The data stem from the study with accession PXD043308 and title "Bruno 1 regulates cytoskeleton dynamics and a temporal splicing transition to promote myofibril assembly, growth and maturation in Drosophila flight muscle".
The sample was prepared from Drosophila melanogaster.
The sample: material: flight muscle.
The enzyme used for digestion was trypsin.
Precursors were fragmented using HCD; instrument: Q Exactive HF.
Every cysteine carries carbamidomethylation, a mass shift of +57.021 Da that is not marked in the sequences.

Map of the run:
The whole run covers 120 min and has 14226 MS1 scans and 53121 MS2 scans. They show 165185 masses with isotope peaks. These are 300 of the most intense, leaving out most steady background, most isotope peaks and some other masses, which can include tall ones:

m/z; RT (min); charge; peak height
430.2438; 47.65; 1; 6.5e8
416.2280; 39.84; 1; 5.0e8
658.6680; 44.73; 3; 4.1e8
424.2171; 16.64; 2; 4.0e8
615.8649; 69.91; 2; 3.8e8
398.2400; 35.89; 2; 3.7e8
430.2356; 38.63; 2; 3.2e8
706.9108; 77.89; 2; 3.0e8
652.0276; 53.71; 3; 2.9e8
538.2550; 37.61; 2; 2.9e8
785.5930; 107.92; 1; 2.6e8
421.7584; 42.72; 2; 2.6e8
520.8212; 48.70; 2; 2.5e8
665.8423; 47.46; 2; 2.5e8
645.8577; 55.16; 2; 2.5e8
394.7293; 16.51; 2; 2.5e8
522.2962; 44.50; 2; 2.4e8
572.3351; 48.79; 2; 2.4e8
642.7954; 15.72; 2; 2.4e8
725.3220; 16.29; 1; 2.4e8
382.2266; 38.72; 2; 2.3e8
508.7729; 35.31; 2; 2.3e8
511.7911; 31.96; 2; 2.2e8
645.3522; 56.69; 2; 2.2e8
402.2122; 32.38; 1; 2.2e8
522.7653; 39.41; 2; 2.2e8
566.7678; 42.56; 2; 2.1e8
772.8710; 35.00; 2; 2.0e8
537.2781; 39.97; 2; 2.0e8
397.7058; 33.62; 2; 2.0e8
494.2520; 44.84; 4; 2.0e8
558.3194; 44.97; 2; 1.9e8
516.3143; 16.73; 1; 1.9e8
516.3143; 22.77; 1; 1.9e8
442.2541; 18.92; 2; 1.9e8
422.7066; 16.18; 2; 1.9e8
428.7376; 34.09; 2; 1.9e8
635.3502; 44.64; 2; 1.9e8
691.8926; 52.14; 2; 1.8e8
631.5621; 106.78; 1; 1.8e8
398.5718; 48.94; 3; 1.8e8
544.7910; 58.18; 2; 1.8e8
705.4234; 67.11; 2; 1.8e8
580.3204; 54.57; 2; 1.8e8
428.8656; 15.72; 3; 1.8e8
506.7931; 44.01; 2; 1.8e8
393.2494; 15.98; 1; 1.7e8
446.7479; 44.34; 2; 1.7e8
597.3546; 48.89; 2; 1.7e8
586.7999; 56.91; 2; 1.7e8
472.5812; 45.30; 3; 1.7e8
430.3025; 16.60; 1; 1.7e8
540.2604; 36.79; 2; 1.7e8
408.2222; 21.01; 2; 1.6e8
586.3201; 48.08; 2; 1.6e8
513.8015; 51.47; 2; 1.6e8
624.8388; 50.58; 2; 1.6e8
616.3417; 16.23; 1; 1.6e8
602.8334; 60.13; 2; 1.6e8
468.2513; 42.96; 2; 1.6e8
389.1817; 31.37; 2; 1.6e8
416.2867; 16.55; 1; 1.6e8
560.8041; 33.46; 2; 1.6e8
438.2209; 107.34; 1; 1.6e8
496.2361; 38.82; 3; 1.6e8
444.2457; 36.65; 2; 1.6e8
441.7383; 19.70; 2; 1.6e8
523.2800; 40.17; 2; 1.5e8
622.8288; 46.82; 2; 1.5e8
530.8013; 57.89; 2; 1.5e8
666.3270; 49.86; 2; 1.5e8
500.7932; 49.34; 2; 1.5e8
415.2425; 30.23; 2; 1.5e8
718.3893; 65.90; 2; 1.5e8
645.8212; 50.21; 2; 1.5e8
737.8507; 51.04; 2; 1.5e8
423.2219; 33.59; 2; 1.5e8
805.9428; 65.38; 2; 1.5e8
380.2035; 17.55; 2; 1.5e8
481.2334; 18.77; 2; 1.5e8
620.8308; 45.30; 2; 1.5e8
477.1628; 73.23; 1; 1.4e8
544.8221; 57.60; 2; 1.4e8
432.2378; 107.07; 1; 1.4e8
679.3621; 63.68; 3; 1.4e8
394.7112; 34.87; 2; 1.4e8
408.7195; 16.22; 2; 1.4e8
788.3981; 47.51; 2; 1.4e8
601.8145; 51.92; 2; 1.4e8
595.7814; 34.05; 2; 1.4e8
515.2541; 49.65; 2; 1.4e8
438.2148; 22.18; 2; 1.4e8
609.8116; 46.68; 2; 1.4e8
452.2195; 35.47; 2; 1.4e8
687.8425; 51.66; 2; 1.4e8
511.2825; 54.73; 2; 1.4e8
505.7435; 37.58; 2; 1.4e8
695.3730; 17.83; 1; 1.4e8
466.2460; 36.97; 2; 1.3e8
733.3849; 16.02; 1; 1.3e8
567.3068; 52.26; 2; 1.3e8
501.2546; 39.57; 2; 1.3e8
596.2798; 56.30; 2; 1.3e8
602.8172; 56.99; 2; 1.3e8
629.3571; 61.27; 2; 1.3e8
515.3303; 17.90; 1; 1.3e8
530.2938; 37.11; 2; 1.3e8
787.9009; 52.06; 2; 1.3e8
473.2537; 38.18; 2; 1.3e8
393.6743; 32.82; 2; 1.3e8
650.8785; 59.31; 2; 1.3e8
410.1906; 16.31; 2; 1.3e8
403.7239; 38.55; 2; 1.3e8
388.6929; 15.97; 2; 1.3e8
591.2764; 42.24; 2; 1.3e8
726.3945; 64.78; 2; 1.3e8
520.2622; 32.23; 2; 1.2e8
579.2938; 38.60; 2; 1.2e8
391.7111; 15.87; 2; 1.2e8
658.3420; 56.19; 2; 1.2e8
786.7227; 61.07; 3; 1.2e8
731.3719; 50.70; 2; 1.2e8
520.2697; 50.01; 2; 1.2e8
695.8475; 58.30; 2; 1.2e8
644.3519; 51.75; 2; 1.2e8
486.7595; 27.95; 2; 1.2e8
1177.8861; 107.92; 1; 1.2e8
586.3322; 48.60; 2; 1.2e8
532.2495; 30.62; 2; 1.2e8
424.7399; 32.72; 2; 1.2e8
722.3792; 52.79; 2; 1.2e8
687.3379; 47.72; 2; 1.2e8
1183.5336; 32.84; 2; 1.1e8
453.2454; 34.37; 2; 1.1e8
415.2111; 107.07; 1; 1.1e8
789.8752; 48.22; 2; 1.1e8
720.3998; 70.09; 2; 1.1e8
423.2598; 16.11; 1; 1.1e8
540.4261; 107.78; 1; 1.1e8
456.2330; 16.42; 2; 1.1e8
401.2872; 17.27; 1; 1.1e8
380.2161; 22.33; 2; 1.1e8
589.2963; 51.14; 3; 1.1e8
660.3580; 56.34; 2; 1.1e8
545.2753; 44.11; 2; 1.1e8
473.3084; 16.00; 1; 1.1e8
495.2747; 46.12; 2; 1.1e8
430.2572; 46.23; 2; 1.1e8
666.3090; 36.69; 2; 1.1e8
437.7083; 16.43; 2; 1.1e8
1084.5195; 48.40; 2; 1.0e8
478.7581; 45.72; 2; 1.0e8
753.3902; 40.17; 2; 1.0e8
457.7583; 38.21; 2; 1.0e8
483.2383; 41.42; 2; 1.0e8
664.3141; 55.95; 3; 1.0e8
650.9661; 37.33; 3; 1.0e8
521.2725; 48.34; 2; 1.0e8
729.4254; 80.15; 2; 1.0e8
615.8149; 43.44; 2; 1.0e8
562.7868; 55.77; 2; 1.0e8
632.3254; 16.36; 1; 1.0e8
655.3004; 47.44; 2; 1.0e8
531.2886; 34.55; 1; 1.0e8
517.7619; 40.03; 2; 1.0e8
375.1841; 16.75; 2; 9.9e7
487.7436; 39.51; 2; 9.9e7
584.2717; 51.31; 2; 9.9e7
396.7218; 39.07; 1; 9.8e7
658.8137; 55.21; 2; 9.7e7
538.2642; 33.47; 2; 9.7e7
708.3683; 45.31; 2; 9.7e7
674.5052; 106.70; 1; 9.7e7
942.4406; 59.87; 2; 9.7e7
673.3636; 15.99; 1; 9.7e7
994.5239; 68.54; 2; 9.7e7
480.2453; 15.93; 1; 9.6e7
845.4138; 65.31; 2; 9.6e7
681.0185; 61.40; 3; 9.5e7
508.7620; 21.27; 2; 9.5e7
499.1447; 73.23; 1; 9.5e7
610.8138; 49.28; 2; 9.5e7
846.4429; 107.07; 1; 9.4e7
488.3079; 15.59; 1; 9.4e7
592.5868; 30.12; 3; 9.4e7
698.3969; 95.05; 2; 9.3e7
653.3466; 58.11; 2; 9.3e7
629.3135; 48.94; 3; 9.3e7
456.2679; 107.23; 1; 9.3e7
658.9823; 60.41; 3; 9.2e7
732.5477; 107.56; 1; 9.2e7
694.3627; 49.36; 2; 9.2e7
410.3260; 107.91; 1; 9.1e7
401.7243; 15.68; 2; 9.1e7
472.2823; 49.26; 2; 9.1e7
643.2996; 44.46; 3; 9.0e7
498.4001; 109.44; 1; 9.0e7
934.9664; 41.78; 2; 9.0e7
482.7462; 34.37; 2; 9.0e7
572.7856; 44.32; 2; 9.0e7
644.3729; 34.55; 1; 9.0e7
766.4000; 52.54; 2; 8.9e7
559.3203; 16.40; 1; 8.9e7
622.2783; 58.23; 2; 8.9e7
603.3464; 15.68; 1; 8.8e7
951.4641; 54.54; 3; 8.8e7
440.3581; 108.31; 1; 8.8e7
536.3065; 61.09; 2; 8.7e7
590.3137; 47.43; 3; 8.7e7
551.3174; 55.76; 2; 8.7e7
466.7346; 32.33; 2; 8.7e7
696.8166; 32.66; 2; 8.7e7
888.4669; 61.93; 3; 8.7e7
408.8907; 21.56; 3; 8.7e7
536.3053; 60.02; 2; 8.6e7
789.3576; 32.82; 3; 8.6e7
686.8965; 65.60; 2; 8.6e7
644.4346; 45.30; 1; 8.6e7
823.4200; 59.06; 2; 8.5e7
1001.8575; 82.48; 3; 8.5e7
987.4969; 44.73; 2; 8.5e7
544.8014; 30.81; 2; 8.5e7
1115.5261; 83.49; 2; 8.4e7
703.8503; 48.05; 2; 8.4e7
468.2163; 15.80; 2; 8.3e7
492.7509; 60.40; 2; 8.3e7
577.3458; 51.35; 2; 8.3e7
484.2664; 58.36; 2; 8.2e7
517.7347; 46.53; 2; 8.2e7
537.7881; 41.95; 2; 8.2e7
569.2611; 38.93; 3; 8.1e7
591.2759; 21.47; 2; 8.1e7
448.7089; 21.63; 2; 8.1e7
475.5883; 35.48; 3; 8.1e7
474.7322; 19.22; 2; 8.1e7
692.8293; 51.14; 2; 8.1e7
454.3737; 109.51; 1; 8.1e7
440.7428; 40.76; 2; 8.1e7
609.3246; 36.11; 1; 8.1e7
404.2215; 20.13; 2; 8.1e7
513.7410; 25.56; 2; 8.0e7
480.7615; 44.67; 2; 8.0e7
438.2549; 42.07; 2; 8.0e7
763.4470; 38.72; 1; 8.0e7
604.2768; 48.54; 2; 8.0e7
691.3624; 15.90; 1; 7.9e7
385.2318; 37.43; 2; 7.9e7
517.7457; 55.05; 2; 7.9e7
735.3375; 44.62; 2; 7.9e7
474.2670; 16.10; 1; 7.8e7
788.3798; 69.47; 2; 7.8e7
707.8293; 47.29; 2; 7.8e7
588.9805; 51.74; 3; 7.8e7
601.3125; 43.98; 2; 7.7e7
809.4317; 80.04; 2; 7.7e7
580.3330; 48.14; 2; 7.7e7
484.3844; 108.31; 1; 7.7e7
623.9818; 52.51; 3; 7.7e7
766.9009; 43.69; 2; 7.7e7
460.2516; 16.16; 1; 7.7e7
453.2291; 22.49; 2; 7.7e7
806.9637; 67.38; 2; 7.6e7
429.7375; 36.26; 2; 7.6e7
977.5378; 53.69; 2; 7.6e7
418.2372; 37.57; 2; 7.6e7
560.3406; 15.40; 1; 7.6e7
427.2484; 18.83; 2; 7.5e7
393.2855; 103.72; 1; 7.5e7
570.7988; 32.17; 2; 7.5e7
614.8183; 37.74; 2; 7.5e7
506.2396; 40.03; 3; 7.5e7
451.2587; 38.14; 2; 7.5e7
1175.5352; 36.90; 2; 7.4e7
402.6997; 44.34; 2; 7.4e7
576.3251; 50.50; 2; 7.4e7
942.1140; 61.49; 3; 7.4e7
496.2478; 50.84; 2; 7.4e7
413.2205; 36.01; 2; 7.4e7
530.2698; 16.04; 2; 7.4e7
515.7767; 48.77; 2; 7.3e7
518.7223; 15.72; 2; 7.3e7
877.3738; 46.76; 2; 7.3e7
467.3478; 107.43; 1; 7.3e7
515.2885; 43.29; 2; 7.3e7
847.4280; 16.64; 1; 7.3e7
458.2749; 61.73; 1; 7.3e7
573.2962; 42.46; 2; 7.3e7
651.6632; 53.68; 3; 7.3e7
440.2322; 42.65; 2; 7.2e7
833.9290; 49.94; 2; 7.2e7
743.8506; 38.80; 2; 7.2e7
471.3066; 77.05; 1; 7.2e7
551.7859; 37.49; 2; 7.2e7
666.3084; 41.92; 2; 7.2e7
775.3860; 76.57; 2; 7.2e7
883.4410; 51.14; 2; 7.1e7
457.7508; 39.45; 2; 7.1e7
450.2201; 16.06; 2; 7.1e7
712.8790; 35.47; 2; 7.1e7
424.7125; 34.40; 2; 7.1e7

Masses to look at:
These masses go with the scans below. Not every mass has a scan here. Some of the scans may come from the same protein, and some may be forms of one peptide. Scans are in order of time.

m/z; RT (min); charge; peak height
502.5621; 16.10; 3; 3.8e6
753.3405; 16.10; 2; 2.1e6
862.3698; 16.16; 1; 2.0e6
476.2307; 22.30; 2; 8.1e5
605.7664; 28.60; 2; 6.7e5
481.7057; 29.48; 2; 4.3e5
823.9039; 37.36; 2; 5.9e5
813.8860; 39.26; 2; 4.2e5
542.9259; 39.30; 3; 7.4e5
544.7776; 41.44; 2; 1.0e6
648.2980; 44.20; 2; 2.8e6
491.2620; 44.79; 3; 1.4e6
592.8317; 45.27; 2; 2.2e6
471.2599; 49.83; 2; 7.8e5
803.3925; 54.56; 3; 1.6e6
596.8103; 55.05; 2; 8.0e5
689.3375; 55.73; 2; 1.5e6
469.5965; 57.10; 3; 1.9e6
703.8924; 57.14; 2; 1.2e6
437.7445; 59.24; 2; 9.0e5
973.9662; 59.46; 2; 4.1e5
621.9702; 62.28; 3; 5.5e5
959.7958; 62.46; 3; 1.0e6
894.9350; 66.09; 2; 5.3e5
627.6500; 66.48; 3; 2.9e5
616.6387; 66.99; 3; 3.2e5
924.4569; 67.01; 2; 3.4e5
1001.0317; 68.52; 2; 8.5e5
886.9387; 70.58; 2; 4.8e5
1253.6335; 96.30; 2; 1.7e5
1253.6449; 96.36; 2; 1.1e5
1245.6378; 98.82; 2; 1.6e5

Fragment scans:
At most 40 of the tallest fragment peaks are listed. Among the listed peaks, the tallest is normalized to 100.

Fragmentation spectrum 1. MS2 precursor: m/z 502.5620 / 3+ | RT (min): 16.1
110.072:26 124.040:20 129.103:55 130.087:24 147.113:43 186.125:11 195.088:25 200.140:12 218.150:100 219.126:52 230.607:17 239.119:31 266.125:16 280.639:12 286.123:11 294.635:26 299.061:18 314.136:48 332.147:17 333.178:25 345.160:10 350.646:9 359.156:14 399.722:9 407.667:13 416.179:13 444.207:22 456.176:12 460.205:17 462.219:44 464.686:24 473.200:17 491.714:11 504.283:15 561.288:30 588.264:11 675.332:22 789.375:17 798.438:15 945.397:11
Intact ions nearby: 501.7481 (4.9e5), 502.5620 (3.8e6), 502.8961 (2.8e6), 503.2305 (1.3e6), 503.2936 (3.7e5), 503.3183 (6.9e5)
What it could be:
#1 GHHQQENNVEDAK	0.99
Assignments:
- y1, 147.113
- y2, 218.150
- y3, 333.178
- y4, 462.219
- y5, 561.288
- y6, 675.332
- y7, 789.375
- b2, 195.088
- b3, 332.147
- b4, 460.205
- b4++, 230.607
- b5, 588.264
- b5++, 294.635
- b6++, 359.156
- b7++, 416.179
- b8, 945.397
- b8++, 473.200
- y1-H2O, 129.103
- y1-NH3, 130.087
- y2-H2O, 200.140
- y4-H2O, 444.207
- b3-H2O, 314.136
- b5-NH3++, 286.123
- b6-NH3++, 350.646
- b7-NH3++, 407.667
- b8-NH3++, 464.686
- int. HQ, 266.125
- imm. H, 110.072

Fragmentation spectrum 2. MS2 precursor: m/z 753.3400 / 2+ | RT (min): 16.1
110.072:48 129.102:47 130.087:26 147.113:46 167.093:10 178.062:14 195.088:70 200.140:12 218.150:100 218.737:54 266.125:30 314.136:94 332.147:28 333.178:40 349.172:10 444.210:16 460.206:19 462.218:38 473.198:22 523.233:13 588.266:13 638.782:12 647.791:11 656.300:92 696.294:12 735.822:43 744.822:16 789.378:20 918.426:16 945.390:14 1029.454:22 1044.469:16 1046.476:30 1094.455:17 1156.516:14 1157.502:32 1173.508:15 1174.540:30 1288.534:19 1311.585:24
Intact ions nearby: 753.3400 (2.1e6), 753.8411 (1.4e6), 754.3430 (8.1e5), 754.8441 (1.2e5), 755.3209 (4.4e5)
Same neutral mass as scan 1, in a different charge state and at about the same time. Recurring here: that scan's b5, b8, b8++, y1, y2, y3, y4 and y7.
What it could be:
#1 GHHQQENNVEDAK	0.99
Assignments:
- y1, 147.113
- y2, 218.150
- y3, 333.178
- y4, 462.218
- y7, 789.378
- y8, 918.426
- y9, 1046.476
- y10, 1174.540
- y11, 1311.585
- y11++, 656.300
- b2, 195.088
- b3, 332.147
- b4, 460.206
- b5, 588.266
- b8, 945.390
- b8++, 473.198
- b9, 1044.469
- b10, 1173.508
- b11, 1288.534
- y1-H2O, 129.102
- y1-NH3, 130.087
- y2-H2O, 200.140
- y4-H2O, 444.210
- y9-NH3, 1029.454
- y10-H2O, 1156.516
- y10-NH3, 1157.502
- y11-NH3++, 647.791
- b3-H2O, 314.136
- a2, 167.093
- precursor-NH3++, 744.822
- int. HQ, 266.125
- imm. H, 110.072

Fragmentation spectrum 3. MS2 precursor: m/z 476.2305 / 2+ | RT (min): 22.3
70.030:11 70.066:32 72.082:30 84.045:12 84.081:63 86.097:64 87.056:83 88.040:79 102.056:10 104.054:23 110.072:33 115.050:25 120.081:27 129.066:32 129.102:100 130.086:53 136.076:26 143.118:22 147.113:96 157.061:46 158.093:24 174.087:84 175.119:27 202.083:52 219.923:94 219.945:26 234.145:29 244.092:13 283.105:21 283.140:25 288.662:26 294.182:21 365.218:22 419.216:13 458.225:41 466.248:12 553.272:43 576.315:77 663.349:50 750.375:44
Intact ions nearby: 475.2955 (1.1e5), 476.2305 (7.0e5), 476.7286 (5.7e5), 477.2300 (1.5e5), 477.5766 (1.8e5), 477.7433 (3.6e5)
What it could be:
#1 NSSSPNAFK	0.99
Assignments:
- y1, 147.113
- y2, 294.182
- y3, 365.218
- y5, 576.315
- y5++, 288.662
- y6, 663.349
- y7, 750.375
- y8++, 419.216
- b2, 202.083
- y1-H2O, 129.102
- y1-NH3, 130.086
- a1, 87.056
- a2, 174.087
- int. PNA, 283.140
- imm. P, 70.066
- imm. K-NH3, 84.081
- imm. F, 120.081

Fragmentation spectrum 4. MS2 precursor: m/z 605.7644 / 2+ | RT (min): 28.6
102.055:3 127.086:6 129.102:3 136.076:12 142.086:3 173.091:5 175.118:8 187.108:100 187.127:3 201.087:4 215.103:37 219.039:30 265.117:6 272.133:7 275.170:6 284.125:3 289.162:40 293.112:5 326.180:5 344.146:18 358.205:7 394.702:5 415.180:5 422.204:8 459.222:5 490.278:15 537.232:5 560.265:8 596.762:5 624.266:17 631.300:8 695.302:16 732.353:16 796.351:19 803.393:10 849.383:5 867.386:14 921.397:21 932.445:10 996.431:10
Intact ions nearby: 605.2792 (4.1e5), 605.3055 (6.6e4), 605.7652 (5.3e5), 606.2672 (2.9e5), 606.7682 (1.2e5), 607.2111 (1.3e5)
What it could be:
#1 DVEATASDM[Oxidation]GAK	0.99
Assignments:
- y3, 275.170
- y4, 422.204
- y5, 537.232
- y6, 624.266
- y7, 695.302
- y8, 796.351
- y9, 867.386
- y10, 996.431
- b2, 215.103
- b3, 344.146
- b4, 415.180
- y1-H2O, 129.102
- y6-CH4SO, 560.265
- y7-CH4SO, 631.300
- y8-CH4SO, 732.353
- y9-CH4SO, 803.393
- y9-H2O, 849.383
- a2, 187.108
- precursor-H2O++, 596.762
- int. AT, 173.091
- int. EA, 201.087
- imm. E, 102.055

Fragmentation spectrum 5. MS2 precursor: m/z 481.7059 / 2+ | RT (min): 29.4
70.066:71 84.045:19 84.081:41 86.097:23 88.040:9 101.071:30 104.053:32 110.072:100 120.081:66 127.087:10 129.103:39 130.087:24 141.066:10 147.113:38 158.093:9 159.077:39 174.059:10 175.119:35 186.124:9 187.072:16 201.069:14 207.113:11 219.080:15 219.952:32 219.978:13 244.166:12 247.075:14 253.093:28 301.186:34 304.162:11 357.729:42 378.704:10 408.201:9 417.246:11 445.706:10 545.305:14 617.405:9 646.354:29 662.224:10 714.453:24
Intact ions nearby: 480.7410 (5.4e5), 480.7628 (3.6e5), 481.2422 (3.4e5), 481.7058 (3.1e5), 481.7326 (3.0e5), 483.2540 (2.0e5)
What it could be:
#1 HDMYDGPK	0.99
Assignments:
- y1, 147.113
- y2, 244.166
- y3, 301.186
- b2, 253.093
- b5, 662.224
- y1-H2O, 129.103
- y1-NH3, 130.087
- imm. P, 70.066
- imm. K-NH3, 84.081
- imm. D, 88.040
- imm. M, 104.053
- imm. H, 110.072

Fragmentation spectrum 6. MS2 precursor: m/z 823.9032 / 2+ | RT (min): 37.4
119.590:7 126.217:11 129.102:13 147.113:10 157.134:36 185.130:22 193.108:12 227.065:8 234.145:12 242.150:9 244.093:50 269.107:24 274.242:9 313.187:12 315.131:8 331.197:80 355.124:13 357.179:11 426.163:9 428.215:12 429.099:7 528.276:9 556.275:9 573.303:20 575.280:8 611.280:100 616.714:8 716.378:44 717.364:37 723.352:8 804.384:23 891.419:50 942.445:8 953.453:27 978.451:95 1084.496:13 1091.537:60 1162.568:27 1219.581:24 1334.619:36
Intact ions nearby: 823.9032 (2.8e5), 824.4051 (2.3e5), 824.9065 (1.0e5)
What it could be:
#1 ALQDGALSSSGSGGQPSK	0.99
Assignments:
- y1, 147.113
- y2, 234.145
- y3, 331.197
- y6, 573.303
- y8, 717.364
- y9, 804.384
- y10, 891.419
- y11, 978.451
- y12, 1091.537
- y13, 1162.568
- y14, 1219.581
- y15, 1334.619
- b2, 185.130
- b3, 313.187
- b4, 428.215
- b6, 556.275
- y1-H2O, 129.102
- a2, 157.134
- a6, 528.276
- int. LQ, 242.150
- int. QD, 244.093
- int. LQD, 357.179

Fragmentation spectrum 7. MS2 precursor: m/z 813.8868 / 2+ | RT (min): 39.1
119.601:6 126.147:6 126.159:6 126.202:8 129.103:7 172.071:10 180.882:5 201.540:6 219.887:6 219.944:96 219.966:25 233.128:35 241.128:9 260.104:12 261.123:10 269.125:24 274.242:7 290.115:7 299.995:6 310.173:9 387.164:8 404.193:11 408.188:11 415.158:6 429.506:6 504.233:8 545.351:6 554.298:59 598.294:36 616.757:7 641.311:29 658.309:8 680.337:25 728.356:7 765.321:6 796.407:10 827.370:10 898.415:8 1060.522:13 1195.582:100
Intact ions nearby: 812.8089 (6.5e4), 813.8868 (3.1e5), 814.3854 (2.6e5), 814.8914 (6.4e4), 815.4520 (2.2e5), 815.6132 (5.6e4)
What it could be:
#1 GNPYPSLAADHSQNR	0.90
Assignments:
- y5, 641.311
- y7, 827.370
- y8, 898.415
- y11, 1195.582
- y11++, 598.294
- y13++, 728.356
- b2, 172.071
- b3, 269.125
- b4-NH3, 415.158
- a3, 241.128

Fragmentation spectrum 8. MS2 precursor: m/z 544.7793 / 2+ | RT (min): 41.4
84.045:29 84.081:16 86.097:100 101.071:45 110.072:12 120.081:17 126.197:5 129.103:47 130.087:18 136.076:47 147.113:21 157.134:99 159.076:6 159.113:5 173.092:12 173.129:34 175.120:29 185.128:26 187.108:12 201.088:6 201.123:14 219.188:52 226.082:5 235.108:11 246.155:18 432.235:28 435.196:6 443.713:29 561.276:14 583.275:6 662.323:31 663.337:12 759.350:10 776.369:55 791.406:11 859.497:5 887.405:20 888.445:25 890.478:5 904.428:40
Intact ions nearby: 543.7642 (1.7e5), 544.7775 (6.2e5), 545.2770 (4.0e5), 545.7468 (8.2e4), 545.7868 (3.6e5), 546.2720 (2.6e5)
What it could be:
#1 ALQNTEWAR	0.99
Assignments:
- y1, 175.120
- y2, 246.155
- y3, 432.235
- y4, 561.276
- y5, 662.323
- y6, 776.369
- y7, 904.428
- b2, 185.128
- y6-NH3, 759.350
- y7-NH3, 887.405
- y7-H2O++, 443.713
- a2, 157.134
- imm. E-H2O, 84.045
- imm. L/I, 86.097
- imm. Q, 101.071

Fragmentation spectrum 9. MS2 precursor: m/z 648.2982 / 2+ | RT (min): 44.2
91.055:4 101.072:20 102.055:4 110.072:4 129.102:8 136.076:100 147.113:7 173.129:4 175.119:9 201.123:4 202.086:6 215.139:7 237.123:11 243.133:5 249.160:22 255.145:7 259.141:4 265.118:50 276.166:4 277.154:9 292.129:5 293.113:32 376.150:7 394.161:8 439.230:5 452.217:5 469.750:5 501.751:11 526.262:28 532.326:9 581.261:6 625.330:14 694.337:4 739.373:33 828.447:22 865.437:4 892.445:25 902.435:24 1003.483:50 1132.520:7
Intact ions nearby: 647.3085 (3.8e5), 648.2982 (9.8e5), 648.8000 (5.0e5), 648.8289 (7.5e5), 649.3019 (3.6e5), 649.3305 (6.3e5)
What it could be:
#1 YETYNVSYTR	0.99
Assignments:
- y1, 175.119
- y2, 276.166
- y3, 439.230
- y4, 526.262
- y5, 625.330
- y6, 739.373
- y7, 902.435
- y8, 1003.483
- y9, 1132.520
- b2, 293.113
- b3, 394.161
- y2-NH3, 259.141
- b3-H2O, 376.150
- a2, 265.118
- imm. E, 102.055
- imm. Y, 136.076

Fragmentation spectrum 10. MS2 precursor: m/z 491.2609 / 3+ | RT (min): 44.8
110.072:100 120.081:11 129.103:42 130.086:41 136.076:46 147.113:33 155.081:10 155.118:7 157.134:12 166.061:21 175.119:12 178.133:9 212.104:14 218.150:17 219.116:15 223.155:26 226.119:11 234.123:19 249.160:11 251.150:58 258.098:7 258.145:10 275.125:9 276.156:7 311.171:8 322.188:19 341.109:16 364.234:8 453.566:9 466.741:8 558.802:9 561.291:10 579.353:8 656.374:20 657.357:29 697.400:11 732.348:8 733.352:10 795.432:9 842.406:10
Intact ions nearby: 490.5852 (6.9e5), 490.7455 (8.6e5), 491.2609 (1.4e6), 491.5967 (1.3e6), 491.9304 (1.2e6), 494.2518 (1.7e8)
What it could be:
#1 LHIYNDHTFIAK	0.90
Assignments:
- y1, 147.113
- y2, 218.150
- y5, 579.353
- y11+++, 453.566
- b2, 251.150
- b3, 364.234
- y1-H2O, 129.103
- y1-NH3, 130.086
- a2, 223.155
- imm. H, 110.072
- imm. F, 120.081
- imm. Y, 136.076

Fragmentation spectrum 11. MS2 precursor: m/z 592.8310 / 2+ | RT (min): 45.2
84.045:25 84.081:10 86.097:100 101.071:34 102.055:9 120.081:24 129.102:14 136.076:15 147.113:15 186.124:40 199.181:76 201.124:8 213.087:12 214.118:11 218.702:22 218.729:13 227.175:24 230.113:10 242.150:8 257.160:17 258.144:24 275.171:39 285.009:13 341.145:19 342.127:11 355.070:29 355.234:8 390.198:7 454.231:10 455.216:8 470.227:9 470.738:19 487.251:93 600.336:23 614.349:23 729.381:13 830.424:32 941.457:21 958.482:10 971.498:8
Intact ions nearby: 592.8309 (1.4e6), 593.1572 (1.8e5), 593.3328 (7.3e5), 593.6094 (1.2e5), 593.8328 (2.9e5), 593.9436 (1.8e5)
What it could be:
#1 LLQTELPDQK	0.99
Assignments:
- y1, 147.113
- y2, 275.171
- y3, 390.198
- y4, 487.251
- y5, 600.336
- y6, 729.381
- y7, 830.424
- y8, 958.482
- b2, 227.175
- b3, 355.234
- y1-H2O, 129.102
- y2-H2O, 257.160
- y2-NH3, 258.144
- y4-NH3, 470.227
- y8-NH3, 941.457
- y8-H2O++, 470.738
- a2, 199.181
- int. PD, 213.087
- int. QT, 230.113
- int. LQ, 242.150
- int. PDQ, 341.145
- int. LPDQ, 454.231
- int. ELPD, 455.216
- imm. E-H2O, 84.045
- imm. K-NH3, 84.081
- imm. L/I, 86.097
- imm. Q, 101.071
- imm. E, 102.055

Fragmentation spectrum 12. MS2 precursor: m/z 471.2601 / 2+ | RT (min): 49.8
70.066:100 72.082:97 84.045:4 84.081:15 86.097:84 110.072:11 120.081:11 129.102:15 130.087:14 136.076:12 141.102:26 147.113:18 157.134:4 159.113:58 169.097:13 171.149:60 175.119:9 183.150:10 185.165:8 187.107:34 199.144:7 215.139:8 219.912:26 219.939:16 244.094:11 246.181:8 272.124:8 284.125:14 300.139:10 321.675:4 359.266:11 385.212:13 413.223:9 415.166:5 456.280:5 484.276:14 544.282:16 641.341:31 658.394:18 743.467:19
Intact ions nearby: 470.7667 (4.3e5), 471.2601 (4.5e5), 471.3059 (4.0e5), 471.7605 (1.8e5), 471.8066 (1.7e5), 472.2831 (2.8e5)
What it could be:
#1 PADPMALVK	0.75
#2 none of these	0.25
Assignments:
- y1, 147.113
- y2, 246.181
- y3, 359.266
- y6, 658.394
- b2, 169.097
- b3, 284.125
- y1-H2O, 129.102
- y1-NH3, 130.087
- a2, 141.102
- int. PMA, 300.139
- int. PMAL, 413.223
- int. ADPM, 415.166
- imm. P, 70.066
- imm. V, 72.082
- imm. K-NH3, 84.081
- imm. L/I, 86.097

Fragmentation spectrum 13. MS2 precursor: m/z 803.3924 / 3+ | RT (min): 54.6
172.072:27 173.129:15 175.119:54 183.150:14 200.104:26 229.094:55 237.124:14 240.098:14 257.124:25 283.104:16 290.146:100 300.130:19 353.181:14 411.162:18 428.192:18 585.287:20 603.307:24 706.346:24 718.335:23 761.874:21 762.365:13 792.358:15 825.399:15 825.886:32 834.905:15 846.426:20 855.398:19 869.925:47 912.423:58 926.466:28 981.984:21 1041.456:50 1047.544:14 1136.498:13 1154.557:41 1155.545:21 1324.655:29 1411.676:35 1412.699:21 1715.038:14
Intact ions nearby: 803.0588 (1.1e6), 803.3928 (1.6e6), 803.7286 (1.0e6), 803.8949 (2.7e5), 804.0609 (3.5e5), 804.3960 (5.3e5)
What it could be:
#1 NGGAQQLAQQSGLLEGHDVVDDR picked at isotope +1	0.99
Assignments:
- y1, 175.119
- y2, 290.146
- y5, 603.307
- y6, 718.335
- y7, 855.398
- y8, 912.423
- y9, 1041.456
- y10, 1154.557
- y12, 1324.655
- y13, 1411.676
- y13++, 706.346
- y16++, 869.925
- y17++, 926.466
- b2, 172.072
- b3, 229.094
- b4, 300.130
- b5, 428.192
- y14-NH3++, 761.874
- y15-H2O++, 825.399
- y15-NH3++, 825.886
- y18-NH3++, 981.984
- b4-NH3, 283.104
- b5-NH3, 411.162
- int. AQ, 200.104
- int. QQ, 257.124

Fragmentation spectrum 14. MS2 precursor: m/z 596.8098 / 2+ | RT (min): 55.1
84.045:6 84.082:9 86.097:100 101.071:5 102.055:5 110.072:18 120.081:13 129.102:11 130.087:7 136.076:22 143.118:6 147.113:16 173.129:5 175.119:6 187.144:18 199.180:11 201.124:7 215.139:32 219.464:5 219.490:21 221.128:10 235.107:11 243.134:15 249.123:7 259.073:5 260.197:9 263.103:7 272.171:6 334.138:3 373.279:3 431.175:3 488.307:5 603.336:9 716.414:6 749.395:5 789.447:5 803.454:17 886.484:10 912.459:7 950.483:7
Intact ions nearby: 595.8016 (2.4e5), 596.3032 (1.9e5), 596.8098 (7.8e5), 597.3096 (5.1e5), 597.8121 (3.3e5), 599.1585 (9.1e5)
What it could be:
#1 IEM[Oxidation]SLDDIIK	0.99
Assignments:
- y1, 147.113
- y2, 260.197
- y3, 373.279
- y4, 488.307
- y5, 603.336
- y6, 716.414
- y7, 803.454
- y8, 950.483
- b2, 243.134
- y1-H2O, 129.102
- y1-NH3, 130.087
- y8-CH4SO, 886.484
- a2, 215.139
- int. SL-CO, 173.129
- int. SL, 201.124
- int. SLDD, 431.175
- imm. E-H2O, 84.045
- imm. K-NH3, 84.082
- imm. L/I, 86.097
- imm. E, 102.055

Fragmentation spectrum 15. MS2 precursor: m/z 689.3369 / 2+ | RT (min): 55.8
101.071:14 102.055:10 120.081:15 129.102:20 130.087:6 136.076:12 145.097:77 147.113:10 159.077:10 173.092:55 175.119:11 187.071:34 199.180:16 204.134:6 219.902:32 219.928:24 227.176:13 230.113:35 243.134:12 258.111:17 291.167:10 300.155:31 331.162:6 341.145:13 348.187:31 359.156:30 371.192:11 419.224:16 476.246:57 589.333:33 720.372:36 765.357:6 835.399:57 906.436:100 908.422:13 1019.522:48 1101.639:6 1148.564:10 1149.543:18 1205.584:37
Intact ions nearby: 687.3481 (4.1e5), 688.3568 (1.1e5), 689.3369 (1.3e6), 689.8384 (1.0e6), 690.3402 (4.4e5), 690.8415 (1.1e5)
What it could be:
#1 TAGELADMLGAGSGK	0.99
Assignments:
- y1, 147.113
- y2, 204.134
- y3, 291.167
- y4, 348.187
- y5, 419.224
- y6, 476.246
- y7, 589.333
- y8, 720.372
- y9, 835.399
- y10, 906.436
- y11, 1019.522
- y12, 1148.564
- y13, 1205.584
- b2, 173.092
- b3, 230.113
- b4, 359.156
- y1-H2O, 129.102
- y1-NH3, 130.087
- y4-NH3, 331.162
- b4-H2O, 341.145
- a2, 145.097
- int. GE-CO, 159.077
- int. GE, 187.071
- int. EL, 243.134
- int. AGE, 258.111
- int. GEL, 300.155
- int. AGEL, 371.192
- imm. E, 102.055

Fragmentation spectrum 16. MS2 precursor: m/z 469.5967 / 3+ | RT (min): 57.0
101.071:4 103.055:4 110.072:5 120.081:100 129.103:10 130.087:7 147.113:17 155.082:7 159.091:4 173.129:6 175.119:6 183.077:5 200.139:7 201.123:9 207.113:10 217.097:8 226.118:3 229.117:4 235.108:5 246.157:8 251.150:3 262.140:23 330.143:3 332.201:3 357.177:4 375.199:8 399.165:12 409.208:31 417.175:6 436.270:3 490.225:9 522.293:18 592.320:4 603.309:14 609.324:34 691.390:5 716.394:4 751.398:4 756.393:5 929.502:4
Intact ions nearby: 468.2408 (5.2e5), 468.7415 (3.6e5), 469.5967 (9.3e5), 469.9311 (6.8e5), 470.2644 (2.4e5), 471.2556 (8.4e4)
What it could be:
#1 NLLHNVLLDEAR	0.99
Assignments:
- y1, 175.119
- y2, 246.157
- y3, 375.199
- y4, 490.225
- y5, 603.309
- y6, 716.394
- y8, 929.502
- b5, 592.320
- b6, 691.390
- a2, 200.139
- imm. H, 110.072

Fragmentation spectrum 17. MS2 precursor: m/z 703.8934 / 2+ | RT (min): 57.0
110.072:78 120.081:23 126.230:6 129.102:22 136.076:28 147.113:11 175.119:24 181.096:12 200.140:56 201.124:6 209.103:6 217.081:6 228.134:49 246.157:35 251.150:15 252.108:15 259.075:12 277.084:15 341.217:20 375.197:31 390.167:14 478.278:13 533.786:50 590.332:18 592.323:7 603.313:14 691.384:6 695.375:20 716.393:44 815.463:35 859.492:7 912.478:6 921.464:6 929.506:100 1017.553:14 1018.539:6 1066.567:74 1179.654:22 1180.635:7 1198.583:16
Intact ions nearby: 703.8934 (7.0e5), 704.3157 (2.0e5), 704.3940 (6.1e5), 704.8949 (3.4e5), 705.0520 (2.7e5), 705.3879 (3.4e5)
Same neutral mass as scan 16, in a different charge state and at about the same time. Shared peaks include that scan's b5, b6, y1, y2, y3, y5, y6 and y8.
What it could be:
#1 NLLHNVLLDEAR	0.99
Assignments:
- y1, 175.119
- y2, 246.157
- y3, 375.197
- y5, 603.313
- y6, 716.393
- y7, 815.463
- y8, 929.506
- y9, 1066.567
- y9++, 533.786
- y10, 1179.654
- y10++, 590.332
- b2, 228.134
- b3, 341.217
- b4, 478.278
- b5, 592.323
- b6, 691.384
- y8-NH3, 912.478
- a2, 200.140
- precursor-NH3++, 695.375
- int. LH, 251.150
- int. HN, 252.108
- imm. H, 110.072

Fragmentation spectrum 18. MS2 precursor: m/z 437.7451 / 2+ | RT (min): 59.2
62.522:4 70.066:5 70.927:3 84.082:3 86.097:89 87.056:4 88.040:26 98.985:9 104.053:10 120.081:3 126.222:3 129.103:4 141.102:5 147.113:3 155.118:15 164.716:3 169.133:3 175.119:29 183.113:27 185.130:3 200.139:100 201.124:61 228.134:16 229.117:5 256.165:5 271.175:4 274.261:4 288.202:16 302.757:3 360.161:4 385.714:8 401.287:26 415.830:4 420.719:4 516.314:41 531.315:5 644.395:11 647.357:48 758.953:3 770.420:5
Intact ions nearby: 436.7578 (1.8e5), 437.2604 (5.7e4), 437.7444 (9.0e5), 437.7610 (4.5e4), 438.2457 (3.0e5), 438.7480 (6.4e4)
What it could be:
#1 NLMDIIR	0.99
Assignments:
- y1, 175.119
- y2, 288.202
- y3, 401.287
- y4, 516.314
- y5, 647.357
- b2, 228.134
- y2-NH3, 271.175
- a1, 87.056
- a2, 200.139
- int. DI-CO, 201.124
- int. DI, 229.117
- int. LMD, 360.161
- imm. L/I, 86.097
- imm. D, 88.040
- imm. M, 104.053

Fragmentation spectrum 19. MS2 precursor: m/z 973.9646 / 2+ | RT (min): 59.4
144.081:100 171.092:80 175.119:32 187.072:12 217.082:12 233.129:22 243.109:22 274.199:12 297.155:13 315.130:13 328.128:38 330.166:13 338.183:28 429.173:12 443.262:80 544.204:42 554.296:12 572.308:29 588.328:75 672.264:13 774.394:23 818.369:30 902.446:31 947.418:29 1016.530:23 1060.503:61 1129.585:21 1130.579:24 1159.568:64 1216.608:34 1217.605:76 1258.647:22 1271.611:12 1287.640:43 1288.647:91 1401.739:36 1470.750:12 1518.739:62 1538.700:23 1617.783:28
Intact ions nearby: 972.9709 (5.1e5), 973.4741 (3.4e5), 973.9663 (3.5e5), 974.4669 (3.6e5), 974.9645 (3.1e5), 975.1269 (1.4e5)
What it could be:
#1 DAQNPYVVIEMDEPAQK	0.99
Assignments:
- y4, 443.262
- y5, 572.308
- y7, 818.369
- y8, 947.418
- y9, 1060.503
- y10, 1159.568
- y11, 1258.647
- y13, 1518.739
- b2, 187.072
- b3, 315.130
- b4, 429.173
- y5-H2O, 554.296
- b6-NH3, 672.264
- int. PAQ, 297.155

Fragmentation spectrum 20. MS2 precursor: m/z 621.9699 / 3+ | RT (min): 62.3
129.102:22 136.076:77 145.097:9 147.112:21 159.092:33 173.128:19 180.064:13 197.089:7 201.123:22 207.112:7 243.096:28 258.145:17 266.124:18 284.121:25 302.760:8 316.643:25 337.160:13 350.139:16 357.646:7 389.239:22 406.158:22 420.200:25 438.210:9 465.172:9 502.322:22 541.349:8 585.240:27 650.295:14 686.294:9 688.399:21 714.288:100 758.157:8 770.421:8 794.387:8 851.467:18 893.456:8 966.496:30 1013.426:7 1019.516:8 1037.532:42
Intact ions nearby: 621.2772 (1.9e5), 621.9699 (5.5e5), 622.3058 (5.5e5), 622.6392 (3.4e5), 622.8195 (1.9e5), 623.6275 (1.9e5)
What it could be:
#1 HQATM[Oxidation]ELADYWLLEK	0.99
Assignments:
- y1, 147.112
- y3, 389.239
- y4, 502.322
- y5, 688.399
- y6, 851.467
- y7, 966.496
- y8, 1037.532
- b2, 266.124
- b3, 337.160
- b4, 438.210
- b5, 585.240
- b6, 714.288
- b6++, 357.646
- b9, 1013.426
- y1-H2O, 129.102
- y2-H2O, 258.145
- y8-H2O, 1019.516
- b4-H2O, 420.200
- b5-H2O++, 284.121
- a6, 686.294
- int. DYW, 465.172
- imm. Y, 136.076
- imm. W, 159.092

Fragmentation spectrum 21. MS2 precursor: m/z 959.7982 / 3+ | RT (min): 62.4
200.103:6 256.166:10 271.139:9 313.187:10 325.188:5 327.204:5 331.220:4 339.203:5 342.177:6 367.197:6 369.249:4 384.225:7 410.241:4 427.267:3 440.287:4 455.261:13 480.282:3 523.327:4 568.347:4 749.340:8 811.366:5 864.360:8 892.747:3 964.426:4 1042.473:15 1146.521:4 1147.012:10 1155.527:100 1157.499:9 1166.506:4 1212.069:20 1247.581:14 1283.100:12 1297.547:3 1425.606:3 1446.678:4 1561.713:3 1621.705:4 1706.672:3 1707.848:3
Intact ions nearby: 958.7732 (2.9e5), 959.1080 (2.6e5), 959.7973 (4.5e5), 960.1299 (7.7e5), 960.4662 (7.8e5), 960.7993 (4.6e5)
What it could be:
#1 LAQAALPEGVSLQVQEYTDDCEERR	0.90
Assignments:
- y2, 331.220
- y5, 749.340
- y6, 864.360
- y15++, 964.426
- y17++, 1042.473
- y19++, 1155.527
- y20++, 1212.069
- y21++, 1247.581
- y22++, 1283.100
- b3, 313.187
- b4, 384.225
- b5, 455.261
- b6, 568.347
- y19-H2O++, 1146.521
- y19-NH3++, 1147.012
- b4-NH3, 367.197
- a5, 427.267
- int. AQ, 200.103
- int. AAL, 256.166
- int. AQA, 271.139
- int. AQAA, 342.177

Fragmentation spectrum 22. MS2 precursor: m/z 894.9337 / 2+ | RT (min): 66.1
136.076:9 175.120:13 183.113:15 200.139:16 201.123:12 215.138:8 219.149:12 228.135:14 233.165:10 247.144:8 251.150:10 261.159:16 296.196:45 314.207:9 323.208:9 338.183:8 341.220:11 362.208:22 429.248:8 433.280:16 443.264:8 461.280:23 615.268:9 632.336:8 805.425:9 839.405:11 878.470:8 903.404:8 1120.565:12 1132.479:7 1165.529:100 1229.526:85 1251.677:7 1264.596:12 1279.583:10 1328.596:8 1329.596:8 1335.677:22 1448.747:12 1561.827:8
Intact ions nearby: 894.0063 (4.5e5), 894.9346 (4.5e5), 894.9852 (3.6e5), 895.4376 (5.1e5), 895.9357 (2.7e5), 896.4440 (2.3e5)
What it could be:
#1 VTLFVPNDAAFM[Oxidation]EYR	0.99
Assignments:
- y1, 175.120
- y2, 338.183
- y7, 903.404
- y9, 1132.479
- y10, 1229.526
- y10++, 615.268
- y11, 1328.596
- b2, 201.123
- b3, 314.207
- b4, 461.280
- y7-CH4SO, 839.405
- y10-CH4SO, 1165.529
- y11-CH4SO, 1264.596
- b2-H2O, 183.113
- b3-H2O, 296.196
- b4-H2O, 443.264
- a4, 433.280
- int. TL, 215.138
- int. FV-CO, 219.149
- int. LF-CO, 233.165
- int. FV, 247.144
- int. LF, 261.159
- int. TLF, 362.208
- imm. Y, 136.076
- y11 M+1, 1329.596

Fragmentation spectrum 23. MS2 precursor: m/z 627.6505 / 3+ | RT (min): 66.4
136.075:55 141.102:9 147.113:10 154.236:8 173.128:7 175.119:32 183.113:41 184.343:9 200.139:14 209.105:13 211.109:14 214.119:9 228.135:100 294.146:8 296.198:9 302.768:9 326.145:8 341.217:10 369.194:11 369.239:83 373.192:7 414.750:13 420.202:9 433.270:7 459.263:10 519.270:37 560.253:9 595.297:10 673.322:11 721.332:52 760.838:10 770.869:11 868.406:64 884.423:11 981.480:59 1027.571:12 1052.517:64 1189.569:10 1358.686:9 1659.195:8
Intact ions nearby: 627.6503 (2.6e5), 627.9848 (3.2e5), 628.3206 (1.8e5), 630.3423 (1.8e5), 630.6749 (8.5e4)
What it could be:
#1 LNLYSTHALFSDVMNR	0.99
Assignments:
- y1, 175.119
- y3, 420.202
- y4, 519.270
- y6, 721.332
- y7, 868.406
- y8, 981.480
- y9, 1052.517
- y10, 1189.569
- y10++, 595.297
- y13++, 770.869
- y15++, 884.423
- b2, 228.135
- b3, 341.217
- b2-NH3, 211.109
- b12-NH3++, 673.322
- a2, 200.139
- int. HA, 209.105
- int. STH, 326.145
- imm. Y, 136.075

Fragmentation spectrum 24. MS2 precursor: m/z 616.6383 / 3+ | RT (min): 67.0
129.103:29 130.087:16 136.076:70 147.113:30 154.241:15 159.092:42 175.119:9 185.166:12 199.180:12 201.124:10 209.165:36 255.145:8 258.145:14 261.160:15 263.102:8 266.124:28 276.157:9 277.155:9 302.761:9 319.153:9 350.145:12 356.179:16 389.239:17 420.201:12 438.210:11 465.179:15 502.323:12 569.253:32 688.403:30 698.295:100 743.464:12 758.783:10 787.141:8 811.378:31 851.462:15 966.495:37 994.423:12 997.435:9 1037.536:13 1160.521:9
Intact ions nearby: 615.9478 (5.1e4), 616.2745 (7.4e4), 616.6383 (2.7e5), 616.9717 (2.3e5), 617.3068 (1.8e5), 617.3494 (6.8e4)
Relative to scan 20, this peptide measures about 15.99 Da lighter. Recurring here: that scan's b4, y1, y3, y4, y5, y6, y7 and y8. Shifted by that mass: scan 20's b5 to 569.253, b6 to 698.295, b9 to 997.435.
What it could be:
#1 HQATMELADYWLLEK	0.99
Assignments:
- y1, 147.113
- y2, 276.157
- y3, 389.239
- y4, 502.323
- y5, 688.403
- y6, 851.462
- y7, 966.495
- y8, 1037.536
- b2, 266.124
- b4, 438.210
- b5, 569.253
- b6, 698.295
- b7, 811.378
- b9, 997.435
- y1-H2O, 129.103
- y1-NH3, 130.087
- y2-H2O, 258.145
- b3-H2O, 319.153
- b4-H2O, 420.201
- int. DYW, 465.179
- imm. Y, 136.076
- imm. W, 159.092

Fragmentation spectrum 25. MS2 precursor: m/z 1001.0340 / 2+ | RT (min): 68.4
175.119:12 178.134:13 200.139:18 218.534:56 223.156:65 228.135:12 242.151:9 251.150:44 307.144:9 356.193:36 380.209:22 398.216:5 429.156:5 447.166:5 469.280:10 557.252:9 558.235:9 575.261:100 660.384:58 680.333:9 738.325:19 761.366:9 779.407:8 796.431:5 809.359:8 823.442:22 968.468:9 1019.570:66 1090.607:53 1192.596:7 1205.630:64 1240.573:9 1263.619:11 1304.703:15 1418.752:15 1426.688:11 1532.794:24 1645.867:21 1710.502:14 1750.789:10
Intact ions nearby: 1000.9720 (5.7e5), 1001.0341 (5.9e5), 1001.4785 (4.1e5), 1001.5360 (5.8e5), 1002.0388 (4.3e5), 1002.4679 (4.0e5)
What it could be:
#1 NLQLNNVDAPVYPQFLR	0.99
Assignments:
- y1, 175.119
- y5, 660.384
- y6, 823.442
- y8, 1019.570
- y9, 1090.607
- y10, 1205.630
- y11, 1304.703
- y12, 1418.752
- y13, 1532.794
- y14, 1645.867
- b2, 228.135
- b3, 356.193
- b4, 469.280
- b7, 796.431
- b6-NH3, 680.333
- b7-NH3, 779.407
- a2, 200.139
- int. LQ, 242.151
Apparently also in the isolation window: HIFTFDGLNFAYPGNCK, 2+, precursor 1000.98. Ions: b2 251.150, y2 307.144, b3 398.216, y5 575.261, y6 738.325, b6 761.366, y7 809.359, y11 1240.573, b11 1263.619, b12 1426.688, y15 1750.789

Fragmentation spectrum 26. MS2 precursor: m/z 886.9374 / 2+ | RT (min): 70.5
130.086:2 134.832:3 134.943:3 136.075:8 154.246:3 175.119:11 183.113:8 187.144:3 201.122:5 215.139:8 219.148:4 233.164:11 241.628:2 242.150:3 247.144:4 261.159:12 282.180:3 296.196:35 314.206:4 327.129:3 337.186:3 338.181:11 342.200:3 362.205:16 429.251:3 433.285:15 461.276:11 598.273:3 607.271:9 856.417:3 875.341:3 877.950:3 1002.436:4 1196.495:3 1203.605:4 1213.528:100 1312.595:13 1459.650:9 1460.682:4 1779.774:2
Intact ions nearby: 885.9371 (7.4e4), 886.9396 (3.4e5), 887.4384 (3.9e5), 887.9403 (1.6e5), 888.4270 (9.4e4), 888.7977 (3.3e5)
Relative to scan 22, the neutral mass is about 15.99 Da lighter. Shared peaks include that scan's b2, b3, b4, y1 and y2. Shifted by that mass, divided by the ion's charge: that scan's y10 to 1213.528, y10++ to 607.271, y11 to 1312.595.
What it could be:
#1 VTLFVPNDAAFMEYR	0.99
Assignments:
- y1, 175.119
- y2, 338.181
- y4, 598.273
- y8, 1002.436
- y10, 1213.528
- y10++, 607.271
- y11, 1312.595
- y12, 1459.650
- b2, 201.122
- b3, 314.206
- b4, 461.276
- y10-NH3, 1196.495
- b2-H2O, 183.113
- b3-H2O, 296.196
- int. TL-CO, 187.144
- int. TL, 215.139
- int. FV-CO, 219.148
- int. LF-CO, 233.164
- int. FV, 247.144
- int. LF, 261.159
- int. PND, 327.129
- int. TLF, 362.205
- imm. Y, 136.075

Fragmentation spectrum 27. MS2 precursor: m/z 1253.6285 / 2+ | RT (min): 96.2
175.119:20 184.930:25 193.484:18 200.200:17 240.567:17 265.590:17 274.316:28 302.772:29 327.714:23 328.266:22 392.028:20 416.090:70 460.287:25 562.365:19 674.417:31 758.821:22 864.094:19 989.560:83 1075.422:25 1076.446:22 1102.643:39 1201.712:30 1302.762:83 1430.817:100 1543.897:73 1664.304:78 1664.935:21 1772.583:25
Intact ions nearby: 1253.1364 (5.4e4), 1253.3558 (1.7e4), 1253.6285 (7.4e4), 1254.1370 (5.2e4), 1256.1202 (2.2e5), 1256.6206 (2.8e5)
What it could be:
#1 AM[Oxidation]DQDEQQLQTVISDILTTALR picked at isotope +1	0.90
Assignments:
- y1, 175.119
- y4, 460.287
- y6, 674.417
- y9, 989.560
- y10, 1102.643
- y11, 1201.712
- y12, 1302.762
- y13, 1430.817
- y14, 1543.897

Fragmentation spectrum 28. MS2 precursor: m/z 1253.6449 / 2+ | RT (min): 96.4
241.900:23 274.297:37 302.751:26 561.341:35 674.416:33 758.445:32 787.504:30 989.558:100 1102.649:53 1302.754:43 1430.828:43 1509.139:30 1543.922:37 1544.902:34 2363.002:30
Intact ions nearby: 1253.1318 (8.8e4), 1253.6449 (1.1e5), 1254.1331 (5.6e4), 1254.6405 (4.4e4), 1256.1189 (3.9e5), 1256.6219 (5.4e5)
What it could be:
#1 AM[Oxidation]DQDEQQLQTVISDILTTALR picked at isotope +1	0.85
#2 none of these	0.15
Assignments:
- y5, 561.341
- y6, 674.416
- y7, 787.504
- y9, 989.558
- y10, 1102.649
- y12, 1302.754
- y13, 1430.828
- y14, 1543.922

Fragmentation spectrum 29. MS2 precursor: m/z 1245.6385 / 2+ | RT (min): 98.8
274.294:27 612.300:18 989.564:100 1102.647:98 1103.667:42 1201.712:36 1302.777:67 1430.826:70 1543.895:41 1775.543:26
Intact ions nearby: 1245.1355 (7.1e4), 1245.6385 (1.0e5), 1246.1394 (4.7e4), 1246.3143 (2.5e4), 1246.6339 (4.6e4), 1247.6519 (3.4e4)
What it could be:
#1 AMDQDEQQLQTVISDILTTALR picked at isotope +1	0.90
Assignments:
- y9, 989.564
- y10, 1102.647
- y11, 1201.712
- y12, 1302.777
- y13, 1430.826
- y14, 1543.895

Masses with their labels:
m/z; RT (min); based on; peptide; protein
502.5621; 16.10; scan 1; GHHQQENNVEDAK; mfas-RK
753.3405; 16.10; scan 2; GHHQQENNVEDAK; mfas-RK
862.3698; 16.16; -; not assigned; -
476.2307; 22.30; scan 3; NSSSPNAFK; GM13116p (Q95TV9)
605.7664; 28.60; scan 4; DVEATASDM[Oxidation]GAK; mfas-RK
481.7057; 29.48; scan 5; HDMYDGPK; Ref1
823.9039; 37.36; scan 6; ALQDGALSSSGSGGQPSK; GM13116p (Q95TV9)
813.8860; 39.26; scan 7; GNPYPSLAADHSQNR; mRpL17
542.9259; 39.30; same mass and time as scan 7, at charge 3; GNPYPSLAADHSQNR; mRpL17
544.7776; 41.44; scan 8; ALQNTEWAR; mfas-RK
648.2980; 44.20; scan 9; YETYNVSYTR; mRpL17
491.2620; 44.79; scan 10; LHIYNDHTFIAK; GM13116p (Q95TV9)
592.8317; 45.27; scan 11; LLQTELPDQK; mfas-RK
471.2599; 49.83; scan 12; PADPMALVK (uncertain); mfas-RK, if the peptide is right
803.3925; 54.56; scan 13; NGGAQQLAQQSGLLEGHDVVDDR picked at isotope +1; GM13116p (Q95TV9)
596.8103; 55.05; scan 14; IEM[Oxidation]SLDDIIK; Ref1
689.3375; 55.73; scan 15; TAGELADMLGAGSGK; mfas-RK
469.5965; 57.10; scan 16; NLLHNVLLDEAR; mRpL17
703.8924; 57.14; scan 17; NLLHNVLLDEAR; mRpL17
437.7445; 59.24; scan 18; NLMDIIR; mfas-RK
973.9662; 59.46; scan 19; DAQNPYVVIEMDEPAQK; GM13116p (Q95TV9)
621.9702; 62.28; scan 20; HQATM[Oxidation]ELADYWLLEK; mRpL17
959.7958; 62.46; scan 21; LAQAALPEGVSLQVQEYTDDCEERR; mRpL48
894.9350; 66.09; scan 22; VTLFVPNDAAFM[Oxidation]EYR; mfas-RK
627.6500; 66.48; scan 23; LNLYSTHALFSDVMNR; mfas-RK
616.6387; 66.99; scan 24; HQATMELADYWLLEK; mRpL17
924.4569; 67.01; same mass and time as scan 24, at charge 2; HQATMELADYWLLEK; mRpL17
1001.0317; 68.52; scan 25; NLQLNNVDAPVYPQFLR; mRpL48
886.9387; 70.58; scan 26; VTLFVPNDAAFMEYR; mfas-RK
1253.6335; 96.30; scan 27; AM[Oxidation]DQDEQQLQTVISDILTTALR picked at isotope +1; GM13116p (Q95TV9)
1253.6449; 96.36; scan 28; AM[Oxidation]DQDEQQLQTVISDILTTALR picked at isotope +1; GM13116p (Q95TV9)
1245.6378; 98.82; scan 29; AMDQDEQQLQTVISDILTTALR picked at isotope +1; GM13116p (Q95TV9)

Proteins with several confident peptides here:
- Scans 1, 2, 4, 8, 11, 15, 18, 22, 23 and 26: 8 peptides of AT15809p (mfas-RK, E8NH73). These scans cover residues 314-325, 333-347, 349-376, 404-413, 464-470, 651-659 and 707-722 of its 916 residues. Scan 12 may belong here too.
- Scans 3, 6, 10, 13, 19, 27, 28 and 29: 6 peptides of GM13116p (CG10737, Q95TV9). These scans cover residues 311-332, 393-409, 540-557, 568-576, 686-708 and 862-873 of its 944 residues.
- Scans 5 and 14: 2 peptides of LD24793p (Ref1, Q9V3E7). These scans cover residues 5-14 and 91-98 of its 266 residues.
- Scans 7, 9, 16, 17, 20 and 24: 4 peptides of Large ribosomal subunit protein bL17m (mRpL17, Q9W0S6). These scans cover residues 78-92, 106-115 and 137-163 of its 176 residues.
- Scans 21 and 25: 2 peptides of Mitochondrial ribosomal protein L48, isoform A (mRpL48, Q9VQ35). These scans cover residues 114-155 of its 181 residues.